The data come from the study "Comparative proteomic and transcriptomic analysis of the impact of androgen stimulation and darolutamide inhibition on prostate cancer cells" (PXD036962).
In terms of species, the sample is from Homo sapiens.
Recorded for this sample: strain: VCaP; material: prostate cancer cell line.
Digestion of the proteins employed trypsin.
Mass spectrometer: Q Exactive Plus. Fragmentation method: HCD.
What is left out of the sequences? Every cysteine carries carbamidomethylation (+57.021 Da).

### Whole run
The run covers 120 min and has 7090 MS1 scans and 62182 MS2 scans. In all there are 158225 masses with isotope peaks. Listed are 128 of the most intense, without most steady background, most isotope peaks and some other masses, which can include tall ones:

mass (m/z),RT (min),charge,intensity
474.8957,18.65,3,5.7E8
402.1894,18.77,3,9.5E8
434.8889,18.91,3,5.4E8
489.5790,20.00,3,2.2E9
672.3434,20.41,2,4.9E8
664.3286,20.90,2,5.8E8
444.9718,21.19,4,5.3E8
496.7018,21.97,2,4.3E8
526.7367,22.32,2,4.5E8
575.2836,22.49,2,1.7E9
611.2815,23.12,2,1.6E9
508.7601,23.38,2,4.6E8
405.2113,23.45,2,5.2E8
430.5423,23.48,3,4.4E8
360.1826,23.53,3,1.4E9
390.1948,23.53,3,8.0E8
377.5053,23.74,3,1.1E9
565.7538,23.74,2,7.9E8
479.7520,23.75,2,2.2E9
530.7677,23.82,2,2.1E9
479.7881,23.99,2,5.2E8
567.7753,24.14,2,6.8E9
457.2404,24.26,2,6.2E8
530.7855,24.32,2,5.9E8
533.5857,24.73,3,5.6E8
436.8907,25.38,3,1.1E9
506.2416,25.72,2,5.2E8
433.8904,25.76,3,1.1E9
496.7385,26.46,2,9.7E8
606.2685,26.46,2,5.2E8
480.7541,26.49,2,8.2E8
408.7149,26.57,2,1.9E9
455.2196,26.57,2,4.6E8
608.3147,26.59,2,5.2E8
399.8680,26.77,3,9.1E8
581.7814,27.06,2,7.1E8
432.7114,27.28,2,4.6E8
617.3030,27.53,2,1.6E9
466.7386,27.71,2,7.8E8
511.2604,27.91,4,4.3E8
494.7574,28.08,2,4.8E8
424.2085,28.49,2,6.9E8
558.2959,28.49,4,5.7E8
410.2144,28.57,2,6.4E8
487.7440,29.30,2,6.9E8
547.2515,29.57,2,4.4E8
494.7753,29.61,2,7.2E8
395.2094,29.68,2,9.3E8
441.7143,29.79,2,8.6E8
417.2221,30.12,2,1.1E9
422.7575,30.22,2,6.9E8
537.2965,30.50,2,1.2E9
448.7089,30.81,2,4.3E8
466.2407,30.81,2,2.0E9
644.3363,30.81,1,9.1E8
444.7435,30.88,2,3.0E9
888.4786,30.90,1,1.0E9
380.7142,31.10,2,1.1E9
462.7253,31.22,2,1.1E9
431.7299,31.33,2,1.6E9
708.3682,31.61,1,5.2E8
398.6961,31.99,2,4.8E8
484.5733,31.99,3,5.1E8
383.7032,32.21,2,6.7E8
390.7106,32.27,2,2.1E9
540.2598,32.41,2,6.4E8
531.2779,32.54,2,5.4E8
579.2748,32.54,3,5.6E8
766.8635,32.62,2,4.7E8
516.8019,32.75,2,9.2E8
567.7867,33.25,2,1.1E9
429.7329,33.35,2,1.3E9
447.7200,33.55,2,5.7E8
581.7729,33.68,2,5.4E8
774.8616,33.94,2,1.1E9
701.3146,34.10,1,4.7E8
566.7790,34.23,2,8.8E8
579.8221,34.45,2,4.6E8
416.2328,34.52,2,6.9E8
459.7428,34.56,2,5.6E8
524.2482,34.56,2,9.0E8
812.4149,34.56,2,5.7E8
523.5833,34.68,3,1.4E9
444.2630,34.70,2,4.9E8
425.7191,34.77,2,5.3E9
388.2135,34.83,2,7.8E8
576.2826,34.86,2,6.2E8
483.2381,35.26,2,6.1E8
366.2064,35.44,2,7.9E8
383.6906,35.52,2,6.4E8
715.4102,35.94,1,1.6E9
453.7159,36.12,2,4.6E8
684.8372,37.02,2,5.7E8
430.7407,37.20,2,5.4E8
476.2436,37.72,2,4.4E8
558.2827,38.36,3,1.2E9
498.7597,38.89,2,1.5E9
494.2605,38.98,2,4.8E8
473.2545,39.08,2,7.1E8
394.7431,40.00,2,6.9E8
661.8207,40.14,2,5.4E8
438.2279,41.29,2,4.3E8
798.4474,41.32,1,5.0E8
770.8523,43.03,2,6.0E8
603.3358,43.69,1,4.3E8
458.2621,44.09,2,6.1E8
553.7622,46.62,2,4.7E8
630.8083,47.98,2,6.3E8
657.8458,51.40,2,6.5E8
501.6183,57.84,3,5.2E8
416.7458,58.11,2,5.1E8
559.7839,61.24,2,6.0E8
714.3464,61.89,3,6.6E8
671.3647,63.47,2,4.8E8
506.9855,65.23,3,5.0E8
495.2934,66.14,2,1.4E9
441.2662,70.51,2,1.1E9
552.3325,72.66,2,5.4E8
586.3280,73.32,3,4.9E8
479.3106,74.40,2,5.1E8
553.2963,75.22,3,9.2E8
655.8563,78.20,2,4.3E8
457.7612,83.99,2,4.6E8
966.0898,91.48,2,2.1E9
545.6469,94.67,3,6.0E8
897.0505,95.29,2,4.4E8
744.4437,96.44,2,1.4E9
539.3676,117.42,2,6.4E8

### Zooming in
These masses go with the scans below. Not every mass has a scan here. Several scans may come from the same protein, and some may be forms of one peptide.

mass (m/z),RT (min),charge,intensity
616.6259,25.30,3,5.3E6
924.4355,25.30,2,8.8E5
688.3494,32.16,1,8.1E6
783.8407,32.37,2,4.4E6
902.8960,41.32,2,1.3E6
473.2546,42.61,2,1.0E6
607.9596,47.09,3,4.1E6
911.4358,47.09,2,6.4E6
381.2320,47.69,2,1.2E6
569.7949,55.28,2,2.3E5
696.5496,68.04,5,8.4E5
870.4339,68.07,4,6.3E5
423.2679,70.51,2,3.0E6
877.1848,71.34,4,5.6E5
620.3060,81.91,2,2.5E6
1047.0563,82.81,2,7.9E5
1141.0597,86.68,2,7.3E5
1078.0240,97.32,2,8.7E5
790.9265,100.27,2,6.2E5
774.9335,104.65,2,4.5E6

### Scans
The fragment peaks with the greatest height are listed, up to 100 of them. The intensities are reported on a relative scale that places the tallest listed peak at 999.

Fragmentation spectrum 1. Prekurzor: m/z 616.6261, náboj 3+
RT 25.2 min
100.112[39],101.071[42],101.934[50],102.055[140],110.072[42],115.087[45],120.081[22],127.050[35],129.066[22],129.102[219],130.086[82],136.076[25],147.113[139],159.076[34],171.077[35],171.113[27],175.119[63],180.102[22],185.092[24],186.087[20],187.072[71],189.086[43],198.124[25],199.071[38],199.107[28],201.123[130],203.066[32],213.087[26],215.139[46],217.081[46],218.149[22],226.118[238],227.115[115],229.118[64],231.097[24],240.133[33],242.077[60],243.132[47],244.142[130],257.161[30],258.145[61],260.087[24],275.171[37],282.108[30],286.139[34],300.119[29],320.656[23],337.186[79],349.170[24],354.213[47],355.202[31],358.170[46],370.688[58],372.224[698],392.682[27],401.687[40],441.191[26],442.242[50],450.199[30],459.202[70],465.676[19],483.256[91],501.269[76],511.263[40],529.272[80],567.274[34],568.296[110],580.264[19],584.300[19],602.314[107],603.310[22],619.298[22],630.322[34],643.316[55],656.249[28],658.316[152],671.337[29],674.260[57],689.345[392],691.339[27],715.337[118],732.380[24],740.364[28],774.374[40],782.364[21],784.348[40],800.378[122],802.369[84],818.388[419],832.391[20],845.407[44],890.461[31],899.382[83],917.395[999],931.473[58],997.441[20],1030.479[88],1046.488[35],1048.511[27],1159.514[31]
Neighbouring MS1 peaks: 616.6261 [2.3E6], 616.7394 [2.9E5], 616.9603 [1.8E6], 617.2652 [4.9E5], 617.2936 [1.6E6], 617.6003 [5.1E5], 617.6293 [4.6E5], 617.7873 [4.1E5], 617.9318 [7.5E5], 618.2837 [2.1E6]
What it could be: {"SRPTSEGSDIESTEPQK": "very strong, 99%"}
From: La-related protein 7 (LARP7, Q4G0J3)
Marked peaks: y(1) at 147.113; y(2) at 275.171; y(3) at 372.224; y(4) at 501.269; y(5) at 602.314; y(6) at 689.345; y(7) at 818.388; y(8) at 931.473; y(10)²⁺ at 567.274; b(2) at 244.142; b(4) at 442.242; b(5) at 529.272; b(6) at 658.316; b(7) at 715.337; b(7)²⁺ at 358.170; b(8) at 802.369; b(8)²⁺ at 401.687; b(9) at 917.395; b(9)²⁺ at 459.202; b(10) at 1030.479; b(11) at 1159.514; b(11)²⁺ at 580.264; y(1)-H2O at 129.102; y(1)-NH3 at 130.086; y(2)-H2O at 257.161; y(2)-NH3 at 258.145; y(3)-H2O at 354.213; y(4)-H2O at 483.256; y(5)-H2O at 584.300; y(6)-H2O at 671.337; y(7)-H2O at 800.378; b(2)-NH3 at 227.115; b(5)-H2O at 511.263; b(6)-H2O²⁺ at 320.656; b(7)-H2O²⁺ at 349.170; b(8)-H2O²⁺ at 392.682; b(9)-H2O at 899.382; b(9)-H2O²⁺ at 450.199; a(6) at 630.322; a(8) at 774.374; int EG-CO at 159.076; int TS-H2O at 171.077; int PT-CO at 171.113; int EG at 187.072; int TS at 189.086; int PQ-CO at 198.124; int SE-H2O at 199.071; int PT at 199.107; int DI-CO at 201.123; int SD at 203.066; int TE-H2O at 213.087; int IE-CO at 215.139; int SE at 217.081; int PQ at 226.118; int DI at 229.118; int TE at 231.097; int GSD-H2O at 242.077; int IE at 243.132; int GSD at 260.087; int PTS at 286.139; imm Q at 101.071; imm E at 102.055

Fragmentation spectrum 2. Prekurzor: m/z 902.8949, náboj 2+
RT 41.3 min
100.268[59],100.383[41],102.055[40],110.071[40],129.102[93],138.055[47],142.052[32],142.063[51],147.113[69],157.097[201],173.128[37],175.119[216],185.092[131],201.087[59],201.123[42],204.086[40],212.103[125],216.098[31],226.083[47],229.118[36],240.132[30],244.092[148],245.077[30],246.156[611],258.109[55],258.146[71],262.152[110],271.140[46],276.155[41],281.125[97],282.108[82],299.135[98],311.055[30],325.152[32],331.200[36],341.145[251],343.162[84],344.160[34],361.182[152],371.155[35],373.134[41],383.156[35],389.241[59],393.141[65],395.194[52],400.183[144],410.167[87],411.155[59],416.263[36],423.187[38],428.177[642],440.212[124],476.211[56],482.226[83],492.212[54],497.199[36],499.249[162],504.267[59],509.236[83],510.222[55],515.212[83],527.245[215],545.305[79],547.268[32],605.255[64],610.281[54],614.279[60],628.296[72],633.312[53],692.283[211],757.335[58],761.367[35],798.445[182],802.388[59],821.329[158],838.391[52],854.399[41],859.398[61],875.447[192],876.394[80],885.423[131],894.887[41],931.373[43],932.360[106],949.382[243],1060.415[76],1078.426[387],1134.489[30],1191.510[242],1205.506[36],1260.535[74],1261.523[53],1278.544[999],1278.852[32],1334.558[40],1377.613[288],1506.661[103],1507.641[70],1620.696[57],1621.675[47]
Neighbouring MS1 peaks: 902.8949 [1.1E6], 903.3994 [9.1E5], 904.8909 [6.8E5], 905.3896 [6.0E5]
What it could be: {"SPNEVSLEQESEDDAR": "very strong, 99%"}
From: FERM, ARHGEF and pleckstrin domain-containing protein 2 (FARP2, O94887)
Marked peaks: y(1) at 175.119; y(2) at 246.156; y(3) at 361.182; y(4) at 476.211; y(5) at 605.255; y(6) at 692.283; y(7) at 821.329; y(8) at 949.382; y(9) at 1078.426; y(10) at 1191.510; y(11) at 1278.544; y(12) at 1377.613; y(13) at 1506.661; y(14) at 1620.696; b(2) at 185.092; b(3) at 299.135; b(4) at 428.177; b(5) at 527.245; b(6) at 614.279; y(3)-NH3 at 344.160; y(8)-H2O at 931.373; y(8)-NH3 at 932.360; y(9)-H2O at 1060.415; y(11)-H2O at 1260.535; y(11)-NH3 at 1261.523; b(3)-H2O at 281.125; b(3)-NH3 at 282.108; b(4)-H2O at 410.167; b(4)-NH3 at 411.155; b(5)-H2O at 509.236; b(5)-NH3 at 510.222; b(8)-H2O at 838.391; a(2) at 157.097; a(3) at 271.140; a(4) at 400.183; a(5) at 499.249; int SL-CO at 173.128; int SL at 201.123; int PN at 212.103; int NE-CO at 216.098; int NE-H2O at 226.083; int EV at 229.118; int NE at 244.092; int ED at 245.077; int EQ at 258.109; int NEV-H2O at 325.152; int PNE at 341.145; int NEV at 343.162; int PNEV at 440.212; imm E at 102.055

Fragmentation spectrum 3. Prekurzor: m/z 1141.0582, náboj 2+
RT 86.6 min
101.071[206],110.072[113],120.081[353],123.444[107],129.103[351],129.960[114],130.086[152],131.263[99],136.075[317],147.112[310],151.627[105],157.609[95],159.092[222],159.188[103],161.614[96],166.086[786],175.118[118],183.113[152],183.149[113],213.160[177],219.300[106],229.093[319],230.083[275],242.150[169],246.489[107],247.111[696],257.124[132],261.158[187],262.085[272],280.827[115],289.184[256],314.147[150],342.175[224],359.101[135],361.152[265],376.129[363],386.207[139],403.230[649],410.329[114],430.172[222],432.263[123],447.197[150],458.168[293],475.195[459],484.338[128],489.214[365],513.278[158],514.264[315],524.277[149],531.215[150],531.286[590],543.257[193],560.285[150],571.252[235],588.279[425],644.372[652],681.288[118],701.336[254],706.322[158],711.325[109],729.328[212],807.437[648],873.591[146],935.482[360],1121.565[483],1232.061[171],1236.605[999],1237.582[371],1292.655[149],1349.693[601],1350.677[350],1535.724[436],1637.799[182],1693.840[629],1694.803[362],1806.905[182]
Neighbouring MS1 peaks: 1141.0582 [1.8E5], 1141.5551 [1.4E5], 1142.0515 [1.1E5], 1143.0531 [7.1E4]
What it could be: {"VM[+15.9949]NNLGTWIDWQYLQNAAK": "very strong, 99%"}
From: E3 ubiquitin-protein ligase ARIH2 (ARIH2, O95376)
Marked peaks: y(1) at 147.112; y(3) at 289.184; y(4) at 403.230; y(5) at 531.286; y(6) at 644.372; y(7) at 807.437; y(8) at 935.482; y(9) at 1121.565; y(10) at 1236.605; y(11) at 1349.693; y(14) at 1693.840; y(15) at 1806.905; b(2) at 247.111; b(3) at 361.152; b(4) at 475.195; b(5) at 588.279; y(1)-H2O at 129.103; y(1)-NH3 at 130.086; y(4)-NH3 at 386.207; y(5)-NH3 at 514.264; b(2)-CH4SO at 183.113; b(4)-NH3 at 458.168; b(5)-CH4SO at 524.277; b(5)-NH3 at 571.252; b(7)-NH3 at 729.328; a(4) at 447.197; a(5) at 560.285; int NN at 229.093; int LQ at 242.150; int NAA at 257.124; int M[+15.9949]N at 262.085; int QNA at 314.147; int NNL at 342.175; int M[+15.9949]NN at 376.129; int DWQ at 430.172; int M[+15.9949]NNL at 489.214; int IDWQ at 543.257; imm Q at 101.071; imm Y at 136.075; imm W at 159.092

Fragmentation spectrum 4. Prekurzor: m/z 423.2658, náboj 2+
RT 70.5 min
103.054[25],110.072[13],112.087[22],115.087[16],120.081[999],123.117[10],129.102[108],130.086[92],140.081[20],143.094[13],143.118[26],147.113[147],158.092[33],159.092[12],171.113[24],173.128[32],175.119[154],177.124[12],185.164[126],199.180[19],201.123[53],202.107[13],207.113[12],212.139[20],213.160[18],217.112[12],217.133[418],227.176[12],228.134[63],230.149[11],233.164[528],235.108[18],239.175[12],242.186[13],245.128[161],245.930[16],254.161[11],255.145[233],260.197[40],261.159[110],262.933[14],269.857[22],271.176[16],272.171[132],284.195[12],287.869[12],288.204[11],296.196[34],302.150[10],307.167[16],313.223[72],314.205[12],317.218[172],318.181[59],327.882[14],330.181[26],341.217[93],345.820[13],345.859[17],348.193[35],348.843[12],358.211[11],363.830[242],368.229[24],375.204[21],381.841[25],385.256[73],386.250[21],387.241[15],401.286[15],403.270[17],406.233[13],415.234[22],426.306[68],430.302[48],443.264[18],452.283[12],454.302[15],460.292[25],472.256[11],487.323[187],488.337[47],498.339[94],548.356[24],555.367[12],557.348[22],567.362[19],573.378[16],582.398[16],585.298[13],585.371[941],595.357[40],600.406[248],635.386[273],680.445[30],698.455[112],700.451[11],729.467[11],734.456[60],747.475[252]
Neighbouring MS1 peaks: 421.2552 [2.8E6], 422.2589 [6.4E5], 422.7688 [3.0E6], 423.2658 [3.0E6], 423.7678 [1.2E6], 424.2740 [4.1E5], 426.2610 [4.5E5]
What it could be: {"FLSLIPR": "very strong, 99%"}
From: FHF complex subunit HOOK-interacting protein 1B (FHIP1B, Q8N612)
Marked peaks: y(1) at 175.119; y(2) at 272.171; y(3) at 385.256; y(4) at 498.339; y(5) at 585.371; y(6) at 698.455; b(2) at 261.159; b(3) at 348.193; y(1)-NH3 at 158.092; y(2)-H2O at 254.161; y(2)-NH3 at 255.145; y(3)-NH3 at 368.229; y(5)-H2O at 567.362; y(6)-H2O at 680.445; y(6)-NH3²⁺ at 341.217; b(3)-H2O at 330.181; b(4)-H2O at 443.264; a(2) at 233.164; int LS-CO at 173.128; int LI-CO at 199.180; int LS at 201.123; int LI at 227.176; int LSL-H2O at 296.196; int LSL at 314.205; imm R-NH3 at 112.087; imm F at 120.081

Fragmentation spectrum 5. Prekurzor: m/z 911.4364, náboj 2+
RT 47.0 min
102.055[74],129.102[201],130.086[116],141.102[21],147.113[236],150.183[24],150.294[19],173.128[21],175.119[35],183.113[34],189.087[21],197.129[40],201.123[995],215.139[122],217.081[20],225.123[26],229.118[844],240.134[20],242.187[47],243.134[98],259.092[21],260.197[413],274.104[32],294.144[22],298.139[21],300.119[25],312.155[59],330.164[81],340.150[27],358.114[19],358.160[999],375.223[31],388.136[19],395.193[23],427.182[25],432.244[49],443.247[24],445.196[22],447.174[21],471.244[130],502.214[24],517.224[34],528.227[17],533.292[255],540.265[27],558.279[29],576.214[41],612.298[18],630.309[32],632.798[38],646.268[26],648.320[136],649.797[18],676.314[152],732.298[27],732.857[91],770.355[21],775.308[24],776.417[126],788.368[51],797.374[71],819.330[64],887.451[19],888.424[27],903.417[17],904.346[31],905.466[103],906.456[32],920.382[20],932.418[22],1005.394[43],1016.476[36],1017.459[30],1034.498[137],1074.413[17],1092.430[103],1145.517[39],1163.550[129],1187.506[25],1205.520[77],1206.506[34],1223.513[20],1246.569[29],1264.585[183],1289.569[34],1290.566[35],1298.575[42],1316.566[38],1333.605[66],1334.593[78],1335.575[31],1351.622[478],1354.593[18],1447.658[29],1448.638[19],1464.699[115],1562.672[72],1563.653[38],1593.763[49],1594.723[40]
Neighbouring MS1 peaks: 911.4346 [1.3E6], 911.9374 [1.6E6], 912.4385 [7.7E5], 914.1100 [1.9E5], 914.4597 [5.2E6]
What it could be: {"DIEISTEEEKDTGDLK": "very strong, 99%"}
From: La-related protein 7 (LARP7, Q4G0J3)
Marked peaks: y(1) at 147.113; y(2) at 260.197; y(3) at 375.223; y(4) at 432.244; y(5) at 533.292; y(6) at 648.320; y(7) at 776.417; y(9) at 1034.498; y(10) at 1163.550; y(11) at 1264.585; y(11)²⁺ at 632.798; y(12) at 1351.622; y(12)²⁺ at 676.314; y(13) at 1464.699; y(13)²⁺ at 732.857; y(14)²⁺ at 797.374; b(2) at 229.118; b(3) at 358.160; b(4) at 471.244; b(5) at 558.279; b(7) at 788.368; b(11) at 1289.569; b(14) at 1562.672; y(1)-H2O at 129.102; y(1)-NH3 at 130.086; y(2)-H2O at 242.187; y(6)-H2O at 630.309; y(8)-H2O at 887.451; y(8)-NH3 at 888.424; y(11)-H2O at 1246.569; y(12)-H2O at 1333.605; y(12)-NH3 at 1334.593; b(3)-H2O at 340.150; b(5)-H2O at 540.265; b(7)-H2O at 770.355; a(2) at 201.123; a(3) at 330.164; a(4) at 443.247; int ST at 189.087; int IE-CO at 215.139; int DT at 217.081; int IE-H2O at 225.123; int IE at 243.134; int EE at 259.092; int DTG at 274.104; int EEE at 388.136; int STEE at 447.174; int EEKD at 502.214; imm E at 102.055; b(11) M+1 at 1290.566

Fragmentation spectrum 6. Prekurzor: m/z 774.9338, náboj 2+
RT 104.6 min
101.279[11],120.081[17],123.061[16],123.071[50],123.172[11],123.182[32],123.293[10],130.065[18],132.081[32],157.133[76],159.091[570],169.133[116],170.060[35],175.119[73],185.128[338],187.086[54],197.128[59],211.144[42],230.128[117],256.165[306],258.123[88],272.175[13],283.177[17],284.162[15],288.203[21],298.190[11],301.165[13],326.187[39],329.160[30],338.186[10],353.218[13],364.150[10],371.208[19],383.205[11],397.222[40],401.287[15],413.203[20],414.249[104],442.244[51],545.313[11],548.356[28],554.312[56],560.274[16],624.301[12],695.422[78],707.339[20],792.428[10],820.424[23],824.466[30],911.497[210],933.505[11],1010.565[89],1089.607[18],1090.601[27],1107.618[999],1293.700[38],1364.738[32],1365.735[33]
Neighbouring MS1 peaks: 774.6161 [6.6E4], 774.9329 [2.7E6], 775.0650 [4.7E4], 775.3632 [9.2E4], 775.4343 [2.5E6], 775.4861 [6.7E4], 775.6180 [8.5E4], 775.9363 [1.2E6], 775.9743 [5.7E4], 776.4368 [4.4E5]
What it could be: {"IAAWPVSEFFLIR": "very strong, 99%"}
From: Dolichyldiphosphatase 1 (DOLPP1, Q86YN1)
Marked peaks: y(1) at 175.119; y(2) at 288.203; y(3) at 401.287; y(4) at 548.356; y(5) at 695.422; y(6) at 824.466; y(7) at 911.497; y(8) at 1010.565; y(9) at 1107.618; y(9)²⁺ at 554.312; y(10) at 1293.700; y(11) at 1364.738; b(2) at 185.128; b(3) at 256.165; b(4) at 442.244; y(9)-H2O at 1089.607; y(9)-NH3 at 1090.601; y(9)-H2O²⁺ at 545.313; a(2) at 157.133; a(4) at 414.249; int PV-CO at 169.133; int PV at 197.128; int AW-CO at 230.128; int AW at 258.123; int PVS at 284.162; int AAW at 329.160; int SEF at 364.150; int WPV at 383.205; int PVSE at 413.203; int PVSEF at 560.274; int PVSEFF at 707.339; imm F at 120.081; imm W at 159.091; y(11) M+1 at 1365.735

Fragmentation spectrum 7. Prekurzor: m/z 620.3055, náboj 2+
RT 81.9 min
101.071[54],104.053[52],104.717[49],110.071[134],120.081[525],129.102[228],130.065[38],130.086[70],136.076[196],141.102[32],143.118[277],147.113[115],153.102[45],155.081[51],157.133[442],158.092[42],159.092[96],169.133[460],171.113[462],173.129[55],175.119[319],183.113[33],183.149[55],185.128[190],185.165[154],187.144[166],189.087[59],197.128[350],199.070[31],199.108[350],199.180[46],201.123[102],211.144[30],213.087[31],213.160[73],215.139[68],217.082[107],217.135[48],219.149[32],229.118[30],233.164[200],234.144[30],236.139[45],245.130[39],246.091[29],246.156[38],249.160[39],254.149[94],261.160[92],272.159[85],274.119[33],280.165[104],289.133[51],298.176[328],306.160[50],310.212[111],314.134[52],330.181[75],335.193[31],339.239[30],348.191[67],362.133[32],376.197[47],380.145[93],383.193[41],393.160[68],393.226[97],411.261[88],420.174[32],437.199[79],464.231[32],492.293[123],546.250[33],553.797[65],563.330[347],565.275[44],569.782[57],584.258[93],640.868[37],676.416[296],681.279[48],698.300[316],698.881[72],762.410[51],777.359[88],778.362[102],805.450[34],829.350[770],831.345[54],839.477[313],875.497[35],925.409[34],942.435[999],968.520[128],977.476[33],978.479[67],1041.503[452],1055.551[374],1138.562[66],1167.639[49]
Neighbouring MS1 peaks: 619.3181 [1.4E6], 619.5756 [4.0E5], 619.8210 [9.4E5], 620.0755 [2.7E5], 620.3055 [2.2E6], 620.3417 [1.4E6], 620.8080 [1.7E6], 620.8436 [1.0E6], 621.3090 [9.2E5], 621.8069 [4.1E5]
What it could be: {"TPVLMNFMMR": "very strong, 99%"}
From: Growth hormone-inducible transmembrane protein (GHITM, Q9H3K2)
Marked peaks: y(1) at 175.119; y(2) at 306.160; y(3) at 437.199; y(6) at 829.350; y(7) at 942.435; y(8) at 1041.503; y(9) at 1138.562; y(9)²⁺ at 569.782; b(2) at 199.108; b(3) at 298.176; b(4) at 411.261; y(1)-NH3 at 158.092; y(2)-NH3 at 289.133; y(3)-NH3 at 420.174; y(5)-NH3 at 681.279; y(7)-NH3 at 925.409; b(3)-H2O at 280.165; a(2) at 171.113; int PV-CO at 169.133; int VL-CO at 185.165; int PV at 197.128; int VL at 213.160; int LM-CO at 217.135; int LM at 245.130; int MN at 246.091; int PVL at 310.212; int MNF at 393.160; imm M at 104.053; imm F at 120.081

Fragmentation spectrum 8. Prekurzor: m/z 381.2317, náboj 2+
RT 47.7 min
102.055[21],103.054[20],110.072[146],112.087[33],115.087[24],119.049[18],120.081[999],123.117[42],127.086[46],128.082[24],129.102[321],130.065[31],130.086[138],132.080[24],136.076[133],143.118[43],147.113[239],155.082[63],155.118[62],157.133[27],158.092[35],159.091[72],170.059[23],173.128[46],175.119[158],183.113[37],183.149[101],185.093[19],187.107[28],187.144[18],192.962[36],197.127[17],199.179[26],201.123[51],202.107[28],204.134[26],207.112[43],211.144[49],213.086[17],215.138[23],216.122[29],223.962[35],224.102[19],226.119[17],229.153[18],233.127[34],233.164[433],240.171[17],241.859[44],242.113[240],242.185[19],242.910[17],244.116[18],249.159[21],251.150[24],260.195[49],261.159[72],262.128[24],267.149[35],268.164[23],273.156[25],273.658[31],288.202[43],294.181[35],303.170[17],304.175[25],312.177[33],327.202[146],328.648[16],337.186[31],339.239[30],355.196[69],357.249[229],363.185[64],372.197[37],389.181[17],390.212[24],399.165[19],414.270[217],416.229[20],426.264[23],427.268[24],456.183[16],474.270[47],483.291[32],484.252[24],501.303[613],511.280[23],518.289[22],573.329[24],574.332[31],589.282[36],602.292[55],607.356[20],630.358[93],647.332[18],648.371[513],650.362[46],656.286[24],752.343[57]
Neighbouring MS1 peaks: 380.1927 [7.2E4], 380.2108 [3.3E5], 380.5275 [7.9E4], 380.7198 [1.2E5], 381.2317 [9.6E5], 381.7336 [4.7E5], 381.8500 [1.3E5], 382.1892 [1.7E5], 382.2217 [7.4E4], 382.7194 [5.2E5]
What it could be: {"IFSGPLK": "very strong, 99%"}
From: Zinc phosphodiesterase ELAC protein 2 (ELAC2, Q9BQ52)
Marked peaks: y(1) at 147.113; y(2) at 260.195; y(3) at 357.249; y(4) at 414.270; y(5) at 501.303; y(6) at 648.371; b(2) at 261.159; y(1)-H2O at 129.102; y(1)-NH3 at 130.086; y(2)-H2O at 242.185; y(3)-H2O at 339.239; y(5)-H2O at 483.291; y(6)-H2O at 630.358; b(5)-H2O at 484.252; a(2) at 233.164; int GP-CO at 127.086; int GP at 155.082; int PL-CO at 183.149; int PL at 211.144; int SGP-H2O at 224.102; int SGP at 242.113; int GPL at 268.164; int SGPL at 355.196; int FSGP at 389.181; imm F at 120.081

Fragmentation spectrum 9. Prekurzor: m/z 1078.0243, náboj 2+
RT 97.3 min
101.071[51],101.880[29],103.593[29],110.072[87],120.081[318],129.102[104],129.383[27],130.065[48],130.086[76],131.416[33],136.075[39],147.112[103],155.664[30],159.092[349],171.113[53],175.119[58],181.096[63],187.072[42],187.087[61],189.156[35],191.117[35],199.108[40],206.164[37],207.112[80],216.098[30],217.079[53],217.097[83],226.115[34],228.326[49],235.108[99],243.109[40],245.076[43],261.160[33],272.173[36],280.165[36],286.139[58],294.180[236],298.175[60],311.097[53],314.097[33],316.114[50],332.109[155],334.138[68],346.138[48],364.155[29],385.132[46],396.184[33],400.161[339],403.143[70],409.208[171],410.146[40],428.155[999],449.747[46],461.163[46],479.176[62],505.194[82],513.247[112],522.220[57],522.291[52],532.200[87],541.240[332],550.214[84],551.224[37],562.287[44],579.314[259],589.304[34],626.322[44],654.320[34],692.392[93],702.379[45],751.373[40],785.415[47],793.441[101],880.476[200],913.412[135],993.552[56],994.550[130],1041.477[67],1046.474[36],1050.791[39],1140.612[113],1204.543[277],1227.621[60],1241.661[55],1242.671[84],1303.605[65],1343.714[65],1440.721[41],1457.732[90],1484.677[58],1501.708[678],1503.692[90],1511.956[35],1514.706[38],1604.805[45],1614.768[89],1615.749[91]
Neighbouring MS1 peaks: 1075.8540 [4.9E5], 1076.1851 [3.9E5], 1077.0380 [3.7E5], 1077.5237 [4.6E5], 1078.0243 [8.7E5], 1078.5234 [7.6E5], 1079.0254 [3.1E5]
What it could be: not identified

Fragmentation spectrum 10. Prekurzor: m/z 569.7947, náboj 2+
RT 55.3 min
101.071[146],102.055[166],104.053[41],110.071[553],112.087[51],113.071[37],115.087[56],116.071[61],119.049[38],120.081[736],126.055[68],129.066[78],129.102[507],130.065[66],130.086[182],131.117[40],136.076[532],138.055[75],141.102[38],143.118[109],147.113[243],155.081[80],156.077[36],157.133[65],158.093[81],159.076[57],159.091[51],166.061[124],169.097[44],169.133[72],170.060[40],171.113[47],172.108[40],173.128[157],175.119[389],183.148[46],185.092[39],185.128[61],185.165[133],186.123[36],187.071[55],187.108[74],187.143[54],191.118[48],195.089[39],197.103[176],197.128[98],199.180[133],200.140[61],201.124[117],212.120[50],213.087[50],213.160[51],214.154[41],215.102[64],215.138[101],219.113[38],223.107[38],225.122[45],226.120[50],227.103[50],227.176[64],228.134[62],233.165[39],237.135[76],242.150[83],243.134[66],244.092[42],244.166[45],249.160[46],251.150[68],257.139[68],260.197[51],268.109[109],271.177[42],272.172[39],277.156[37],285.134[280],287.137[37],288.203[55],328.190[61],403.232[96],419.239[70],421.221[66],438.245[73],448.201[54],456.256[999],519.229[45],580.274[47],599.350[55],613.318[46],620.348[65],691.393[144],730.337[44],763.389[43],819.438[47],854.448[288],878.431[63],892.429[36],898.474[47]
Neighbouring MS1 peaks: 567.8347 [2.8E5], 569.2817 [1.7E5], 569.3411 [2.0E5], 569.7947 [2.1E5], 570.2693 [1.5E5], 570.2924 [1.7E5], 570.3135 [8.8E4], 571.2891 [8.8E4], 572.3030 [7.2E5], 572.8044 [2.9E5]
What it could be: {"FHYAFALNR": "moderate, 80%"}
From: Mitogen-activated protein kinase kinase kinase 15 (MAP3K15, Q6ZN16) (or a close relative), if the peptide is right
Marked peaks: y(1) at 175.119; y(5) at 620.348; y(6) at 691.393; y(7) at 854.448; b(2) at 285.134; b(3) at 448.201; b(4) at 519.229; y(1)-NH3 at 158.093; y(4)-NH3 at 456.256; a(2) at 257.139; int AL-CO at 157.133; int AL at 185.128; int AF-CO at 191.118; int LN-CO at 200.140; int AF at 219.113; int LN at 228.134; int AFAL at 403.232; imm H at 110.071; imm R-NH3 at 112.087; imm F at 120.081; imm Y at 136.076

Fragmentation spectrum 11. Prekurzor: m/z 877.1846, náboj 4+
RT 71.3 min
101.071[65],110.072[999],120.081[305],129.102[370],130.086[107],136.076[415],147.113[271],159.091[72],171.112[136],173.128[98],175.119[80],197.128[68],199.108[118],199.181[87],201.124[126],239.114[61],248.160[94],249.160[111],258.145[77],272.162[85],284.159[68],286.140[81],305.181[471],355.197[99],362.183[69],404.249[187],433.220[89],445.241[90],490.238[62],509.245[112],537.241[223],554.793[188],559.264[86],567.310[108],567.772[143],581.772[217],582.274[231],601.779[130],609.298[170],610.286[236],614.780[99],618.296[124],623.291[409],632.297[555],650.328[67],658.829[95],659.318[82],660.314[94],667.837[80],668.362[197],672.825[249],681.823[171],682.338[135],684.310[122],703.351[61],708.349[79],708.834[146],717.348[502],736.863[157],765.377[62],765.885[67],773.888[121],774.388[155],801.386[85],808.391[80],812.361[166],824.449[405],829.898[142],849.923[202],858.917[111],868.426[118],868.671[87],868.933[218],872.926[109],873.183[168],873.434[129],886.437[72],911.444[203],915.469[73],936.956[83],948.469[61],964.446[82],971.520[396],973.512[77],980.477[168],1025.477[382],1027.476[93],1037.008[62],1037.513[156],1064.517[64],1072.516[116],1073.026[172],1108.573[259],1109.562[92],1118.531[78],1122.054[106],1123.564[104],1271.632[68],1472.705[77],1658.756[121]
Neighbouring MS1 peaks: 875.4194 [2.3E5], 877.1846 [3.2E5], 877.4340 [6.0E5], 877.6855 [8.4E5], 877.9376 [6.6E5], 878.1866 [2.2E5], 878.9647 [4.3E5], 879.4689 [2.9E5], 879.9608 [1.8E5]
What it could be: {"[+27.9949]-GLSNHFQVNHTVALSTIGESNYHFGVTYVGTK": "moderate, 70%", "GLS[+27.9949]NHFQVNHTVALSTIGESNYHFGVTYVGTK": "very weak, 5%"}
From: Mitochondrial import receptor subunit TOM40 homolog (TOMM40, O96008), if the peptide is right
Marked peaks for the leading candidate: y(1) at 147.113; y(2) at 248.160; y(3) at 305.181; y(4) at 404.249; y(5) at 567.310; y(5)²⁺ at 284.159; y(6) at 668.362; y(8) at 824.449; y(9) at 971.520; y(10) at 1108.573; y(10)²⁺ at 554.793; y(11) at 1271.632; y(13) at 1472.705; y(13)²⁺ at 736.863; y(14)²⁺ at 801.386; y(15) at 1658.756; y(15)²⁺ at 829.898; y(16)²⁺ at 886.437; y(17)²⁺ at 936.956; y(18)²⁺ at 980.477; y(19)²⁺ at 1037.008; y(20)²⁺ at 1072.516; y(21)²⁺ at 1122.054; b(2) at 199.108; b(3) at 286.140; b(5) at 537.241; b(6) at 684.310; b(7) at 812.361; b(8) at 911.444; b(9) at 1025.477; b(10)²⁺ at 581.772; b(11)²⁺ at 632.297; b(12)²⁺ at 681.823; b(13)²⁺ at 717.348; b(14)²⁺ at 773.888; y(1)-H2O at 129.102; y(1)-NH3 at 130.086; b(11)-H2O²⁺ at 623.291; b(12)-H2O²⁺ at 672.825; b(13)-H2O²⁺ at 708.349; b(13)-NH3²⁺ at 708.834; b(14)-NH3²⁺ at 765.377; b(15)-H2O²⁺ at 808.391; b(16)-H2O²⁺ at 858.917; b(17)-H2O²⁺ at 915.469; a(2) at 171.112; a(3) at 258.145; a(5) at 509.245; prec-NH3⁴⁺ at 872.926; int LS-CO at 173.128; int LS at 201.124; int HT at 239.114; int TVA at 272.162; imm Q at 101.071; imm H at 110.072; imm F at 120.081; imm Y at 136.076; b(10)²⁺ M+1 at 582.274; b(14)-NH3²⁺ M+1 at 765.885; b(14)²⁺ M+1 at 774.388; prec-NH3⁴⁺ M+1 at 873.183; prec-NH3⁴⁺ M+2 at 873.434; y(20)²⁺ M+1 at 1073.026

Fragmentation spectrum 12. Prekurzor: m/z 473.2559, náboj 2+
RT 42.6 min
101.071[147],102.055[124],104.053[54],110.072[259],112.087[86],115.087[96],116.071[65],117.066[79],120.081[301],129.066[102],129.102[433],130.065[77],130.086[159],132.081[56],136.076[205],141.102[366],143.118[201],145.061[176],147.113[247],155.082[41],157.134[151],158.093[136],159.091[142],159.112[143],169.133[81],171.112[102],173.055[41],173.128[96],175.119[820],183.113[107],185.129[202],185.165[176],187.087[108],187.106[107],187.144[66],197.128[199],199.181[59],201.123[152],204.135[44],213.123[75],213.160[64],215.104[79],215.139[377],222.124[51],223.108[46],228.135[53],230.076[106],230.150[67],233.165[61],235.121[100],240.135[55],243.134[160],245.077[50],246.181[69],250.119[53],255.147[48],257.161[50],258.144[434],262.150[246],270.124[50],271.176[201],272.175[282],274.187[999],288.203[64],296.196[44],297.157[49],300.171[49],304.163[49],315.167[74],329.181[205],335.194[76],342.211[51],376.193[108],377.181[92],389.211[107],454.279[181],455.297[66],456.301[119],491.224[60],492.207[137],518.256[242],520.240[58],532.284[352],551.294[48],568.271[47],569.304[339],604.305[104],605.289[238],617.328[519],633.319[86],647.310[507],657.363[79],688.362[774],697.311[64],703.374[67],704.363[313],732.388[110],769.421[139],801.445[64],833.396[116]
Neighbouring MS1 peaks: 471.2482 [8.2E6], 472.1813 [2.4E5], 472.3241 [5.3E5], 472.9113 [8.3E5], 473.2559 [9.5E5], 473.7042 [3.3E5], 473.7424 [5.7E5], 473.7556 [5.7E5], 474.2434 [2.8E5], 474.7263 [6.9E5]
What it could be: {"SGLAVEDVR": "very strong, 99%"}
From: Protein Tob2 (TOB2, Q14106)
Marked peaks: y(1) at 175.119; y(2) at 274.187; y(3) at 389.211; y(4) at 518.256; y(5) at 617.328; y(6) at 688.362; y(7) at 801.445; b(2) at 145.061; b(3) at 258.144; b(4) at 329.181; y(1)-NH3 at 158.093; y(2)-NH3 at 257.161; b(3)-H2O at 240.135; a(2) at 117.066; a(3) at 230.150; imm E at 102.055; imm R-NH3 at 112.087

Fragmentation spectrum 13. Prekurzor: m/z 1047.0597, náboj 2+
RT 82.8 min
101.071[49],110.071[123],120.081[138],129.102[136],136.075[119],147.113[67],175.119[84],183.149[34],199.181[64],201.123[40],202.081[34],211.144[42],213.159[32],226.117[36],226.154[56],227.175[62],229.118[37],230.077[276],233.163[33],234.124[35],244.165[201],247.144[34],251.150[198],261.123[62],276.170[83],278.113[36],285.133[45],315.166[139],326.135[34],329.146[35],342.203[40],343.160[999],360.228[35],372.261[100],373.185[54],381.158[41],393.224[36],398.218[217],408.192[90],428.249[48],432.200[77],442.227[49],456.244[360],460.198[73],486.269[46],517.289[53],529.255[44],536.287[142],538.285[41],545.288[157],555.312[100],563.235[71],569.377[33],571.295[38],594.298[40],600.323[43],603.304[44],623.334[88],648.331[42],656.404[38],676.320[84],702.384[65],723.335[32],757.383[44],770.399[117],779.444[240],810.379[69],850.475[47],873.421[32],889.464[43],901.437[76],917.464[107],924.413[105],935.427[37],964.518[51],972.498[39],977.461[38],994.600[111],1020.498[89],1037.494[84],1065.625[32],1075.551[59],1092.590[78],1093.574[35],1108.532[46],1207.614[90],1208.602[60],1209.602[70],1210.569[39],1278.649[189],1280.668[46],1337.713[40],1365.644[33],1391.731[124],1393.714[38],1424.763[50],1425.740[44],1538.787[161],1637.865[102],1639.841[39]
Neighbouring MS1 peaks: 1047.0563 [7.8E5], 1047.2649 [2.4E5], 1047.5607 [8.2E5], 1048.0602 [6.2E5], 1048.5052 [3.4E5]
What it could be: {"NDLIVFLADQNAPYFKPK": "very strong, 99%"}
From: T-cell immunomodulatory protein (ITFG1, Q8TB96)
Marked peaks: y(1) at 147.113; y(2) at 244.165; y(3) at 372.261; y(6) at 779.444; y(7) at 850.475; y(8) at 964.518; y(9) at 1092.590; y(10) at 1207.614; y(11) at 1278.649; y(12) at 1391.731; y(13) at 1538.787; y(14) at 1637.865; b(2) at 230.077; b(3) at 343.160; b(4) at 456.244; b(5) at 555.312; b(6) at 702.384; y(1)-H2O at 129.102; y(2)-H2O at 226.154; y(9)-NH3 at 1075.551; b(3)-NH3 at 326.135; b(5)-NH3 at 538.285; b(13)-H2O at 1393.714; a(2) at 202.081; a(3) at 315.166; a(4) at 428.249; int LI-CO at 199.181; int DL-CO at 201.123; int IV at 213.159; int LI at 227.175; int DL at 229.118; int VF at 247.144; int PY at 261.123; int FK at 276.170; int DLI at 342.203; int IVF at 360.228; int PYF at 408.192; int PYFK at 536.287; imm Q at 101.071; imm F at 120.081; imm Y at 136.075

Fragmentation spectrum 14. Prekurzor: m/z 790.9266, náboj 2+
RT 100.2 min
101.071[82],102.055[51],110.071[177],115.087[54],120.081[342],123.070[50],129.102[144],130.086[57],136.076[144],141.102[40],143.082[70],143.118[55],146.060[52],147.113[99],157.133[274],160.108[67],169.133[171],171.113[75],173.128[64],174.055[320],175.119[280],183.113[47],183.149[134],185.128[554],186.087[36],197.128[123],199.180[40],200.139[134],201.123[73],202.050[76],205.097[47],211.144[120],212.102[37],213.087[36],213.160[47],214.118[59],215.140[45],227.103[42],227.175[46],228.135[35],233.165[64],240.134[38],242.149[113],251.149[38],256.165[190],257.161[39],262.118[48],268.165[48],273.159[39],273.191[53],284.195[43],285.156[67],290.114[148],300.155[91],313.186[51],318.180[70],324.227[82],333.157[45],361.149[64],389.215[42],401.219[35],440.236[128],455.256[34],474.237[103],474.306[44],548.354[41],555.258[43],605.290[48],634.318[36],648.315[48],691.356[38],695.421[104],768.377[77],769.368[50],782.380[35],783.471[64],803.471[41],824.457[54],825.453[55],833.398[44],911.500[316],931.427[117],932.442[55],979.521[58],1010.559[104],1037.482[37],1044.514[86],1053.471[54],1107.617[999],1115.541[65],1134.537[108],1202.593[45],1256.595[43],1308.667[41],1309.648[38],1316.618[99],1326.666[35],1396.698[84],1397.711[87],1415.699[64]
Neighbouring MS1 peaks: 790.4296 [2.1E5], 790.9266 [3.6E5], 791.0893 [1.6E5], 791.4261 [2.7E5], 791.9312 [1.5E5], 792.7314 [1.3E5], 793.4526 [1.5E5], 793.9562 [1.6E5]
Relative to scan 6, the neutral mass is about 31.99 Da heavier. Recurring here: that scan's b(3), y(1), y(4), y(5), y(6), y(7), y(8) and y(9). Shifted by that mass: scan 6's b(4) to 474.237.
What it could be: {"IAAW[+31.9898]PVSEFFLIR": "strong, 90%"}
From: Dolichyldiphosphatase 1 (DOLPP1, Q86YN1)
Marked peaks: y(1) at 175.119; y(4) at 548.354; y(5) at 695.421; y(6) at 824.457; y(7) at 911.500; y(8) at 1010.559; y(9) at 1107.617; b(2) at 185.128; b(3) at 256.165; b(4) at 474.237; y(10)-NH3 at 1308.667; a(2) at 157.133; int AAW[+31.9898] at 361.149; imm E at 102.055; imm F at 120.081; y(6) M+1 at 825.453

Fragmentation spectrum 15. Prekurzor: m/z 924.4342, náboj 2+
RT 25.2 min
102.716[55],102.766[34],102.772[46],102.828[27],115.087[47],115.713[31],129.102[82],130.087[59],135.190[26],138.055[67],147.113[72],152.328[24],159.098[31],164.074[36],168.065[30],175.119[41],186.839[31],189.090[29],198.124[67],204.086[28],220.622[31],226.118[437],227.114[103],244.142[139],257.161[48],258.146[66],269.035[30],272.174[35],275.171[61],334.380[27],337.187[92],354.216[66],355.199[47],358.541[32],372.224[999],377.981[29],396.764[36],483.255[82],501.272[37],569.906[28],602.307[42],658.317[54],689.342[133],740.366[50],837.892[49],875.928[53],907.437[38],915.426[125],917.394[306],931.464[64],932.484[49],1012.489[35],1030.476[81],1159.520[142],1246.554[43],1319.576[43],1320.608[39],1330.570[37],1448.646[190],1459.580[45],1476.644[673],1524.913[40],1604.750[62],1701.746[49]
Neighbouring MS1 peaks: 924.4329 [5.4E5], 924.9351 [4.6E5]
The same neutral mass as scan 1, in a different charge state and at about the same time. The peaks in common include that scan's b(11), y(1), y(2), y(3), y(4), y(5), y(6) and y(8).
What it could be: {"SRPTSEGSDIESTEPQK": "very strong, 99%"}
From: La-related protein 7 (LARP7, Q4G0J3)
Marked peaks: y(1) at 147.113; y(2) at 275.171; y(3) at 372.224; y(4) at 501.272; y(5) at 602.307; y(6) at 689.342; y(8) at 931.464; y(12) at 1319.576; y(15) at 1604.750; b(2) at 244.142; b(6) at 658.317; b(9) at 917.394; b(10) at 1030.476; b(11) at 1159.520; b(12) at 1246.554; b(14) at 1476.644; b(16) at 1701.746; y(1)-H2O at 129.102; y(1)-NH3 at 130.087; y(2)-H2O at 257.161; y(2)-NH3 at 258.146; y(3)-H2O at 354.216; y(3)-NH3 at 355.199; y(4)-H2O at 483.255; b(2)-NH3 at 227.114; b(10)-H2O at 1012.489; b(13)-NH3 at 1330.570; a(14) at 1448.646; prec-H2O²⁺ at 915.426; int PQ-CO at 198.124; int PQ at 226.118

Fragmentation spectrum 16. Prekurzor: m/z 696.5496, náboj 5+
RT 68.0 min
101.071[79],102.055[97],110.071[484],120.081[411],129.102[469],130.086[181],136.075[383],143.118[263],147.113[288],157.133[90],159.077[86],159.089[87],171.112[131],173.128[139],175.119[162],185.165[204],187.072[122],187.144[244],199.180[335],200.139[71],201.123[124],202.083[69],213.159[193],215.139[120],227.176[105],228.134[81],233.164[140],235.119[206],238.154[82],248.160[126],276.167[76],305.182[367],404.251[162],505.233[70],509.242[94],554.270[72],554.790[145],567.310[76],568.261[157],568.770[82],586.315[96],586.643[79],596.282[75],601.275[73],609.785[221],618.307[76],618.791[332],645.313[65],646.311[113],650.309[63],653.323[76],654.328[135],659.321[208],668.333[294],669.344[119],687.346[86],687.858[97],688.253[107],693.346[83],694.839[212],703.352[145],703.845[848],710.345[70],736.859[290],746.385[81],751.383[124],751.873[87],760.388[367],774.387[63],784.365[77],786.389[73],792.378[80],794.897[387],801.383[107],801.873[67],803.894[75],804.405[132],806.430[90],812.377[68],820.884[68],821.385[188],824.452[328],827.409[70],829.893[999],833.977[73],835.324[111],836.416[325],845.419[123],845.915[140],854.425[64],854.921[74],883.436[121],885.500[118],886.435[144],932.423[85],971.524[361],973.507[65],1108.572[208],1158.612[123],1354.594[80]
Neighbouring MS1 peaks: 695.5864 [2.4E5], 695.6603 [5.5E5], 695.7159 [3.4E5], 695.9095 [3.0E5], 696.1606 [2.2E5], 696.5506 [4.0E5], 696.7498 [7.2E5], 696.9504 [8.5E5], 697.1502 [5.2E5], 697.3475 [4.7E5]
What it could be: {"GLSNHFQVN[+0.9840]HTVALSTIGESNYHFGVTYVGTK": "strong, 95%"}
From: Mitochondrial import receptor subunit TOM40 homolog (TOMM40, O96008)
Marked peaks: y(1) at 147.113; y(2) at 248.160; y(3) at 305.182; y(4) at 404.251; y(5) at 567.310; y(8) at 824.452; y(9) at 971.524; y(10) at 1108.572; y(10)²⁺ at 554.790; y(12)²⁺ at 693.346; y(13)²⁺ at 736.859; y(14)²⁺ at 801.383; y(15)²⁺ at 829.893; y(16)²⁺ at 886.435; b(2) at 171.112; b(5) at 509.242; b(7) at 784.365; b(8) at 883.436; b(10)²⁺ at 568.261; b(11)²⁺ at 618.791; b(12)²⁺ at 668.333; b(13)²⁺ at 703.845; b(14)²⁺ at 760.388; b(15)²⁺ at 803.894; b(16)²⁺ at 854.425; y(1)-H2O at 129.102; y(1)-NH3 at 130.086; y(8)-H2O at 806.430; y(14)-H2O²⁺ at 792.378; y(15)-H2O²⁺ at 820.884; y(15)-NH3²⁺ at 821.385; b(11)-H2O²⁺ at 609.785; b(12)-H2O²⁺ at 659.321; b(13)-H2O²⁺ at 694.839; b(14)-H2O²⁺ at 751.383; b(14)-NH3²⁺ at 751.873; b(15)-H2O²⁺ at 794.897; b(16)-H2O²⁺ at 845.419; b(16)-NH3²⁺ at 845.915; a(2) at 143.118; int GT at 159.077; int LS-CO at 173.128; int GE at 187.072; int TI-CO at 187.144; int QV-CO at 200.139; int LS at 201.123; int SN at 202.083; int TI at 215.139; int QV at 228.134; imm Q at 101.071; imm E at 102.055; imm H at 110.071; imm F at 120.081; imm Y at 136.075; b(16)²⁺ M+1 at 854.921

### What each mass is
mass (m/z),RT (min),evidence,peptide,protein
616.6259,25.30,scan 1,SRPTSEGSDIESTEPQK,LARP7
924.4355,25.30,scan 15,SRPTSEGSDIESTEPQK,LARP7
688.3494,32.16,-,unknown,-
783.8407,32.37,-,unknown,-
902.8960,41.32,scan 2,SPNEVSLEQESEDDAR,FARP2
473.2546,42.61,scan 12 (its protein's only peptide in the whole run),SGLAVEDVR,TOB2 (rests on one peptide)
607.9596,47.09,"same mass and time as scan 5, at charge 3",DIEISTEEEKDTGDLK,LARP7
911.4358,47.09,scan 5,DIEISTEEEKDTGDLK,LARP7
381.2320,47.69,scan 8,IFSGPLK,ELAC2
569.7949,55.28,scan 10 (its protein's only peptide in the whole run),FHYAFALNR (uncertain),"MAP3K15 (or a close relative), if the peptide is right (rests on one peptide)"
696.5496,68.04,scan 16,GLSNHFQVN[+0.9840]HTVALSTIGESNYHFGVTYVGTK,TOMM40
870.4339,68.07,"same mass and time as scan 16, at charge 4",GLSNHFQVN[+0.9840]HTVALSTIGESNYHFGVTYVGTK,TOMM40
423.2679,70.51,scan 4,FLSLIPR,FHIP1B
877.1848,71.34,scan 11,[+27.9949]-GLSNHFQVNHTVALSTIGESNYHFGVTYVGTK (uncertain),"TOMM40, if the peptide is right"
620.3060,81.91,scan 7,TPVLMNFMMR,GHITM
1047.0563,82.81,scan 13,NDLIVFLADQNAPYFKPK,ITFG1
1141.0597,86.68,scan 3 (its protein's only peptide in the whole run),VM[+15.9949]NNLGTWIDWQYLQNAAK,ARIH2 (rests on one peptide)
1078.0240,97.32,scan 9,unknown,-
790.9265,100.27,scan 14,IAAW[+31.9898]PVSEFFLIR,DOLPP1
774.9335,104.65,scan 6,IAAWPVSEFFLIR,DOLPP1

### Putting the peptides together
- Scans 1, 5 and 15: 2 peptides of La-related protein 7 (LARP7, Q4G0J3). These scans cover residues 254-270 and 333-348 of its 582 residues.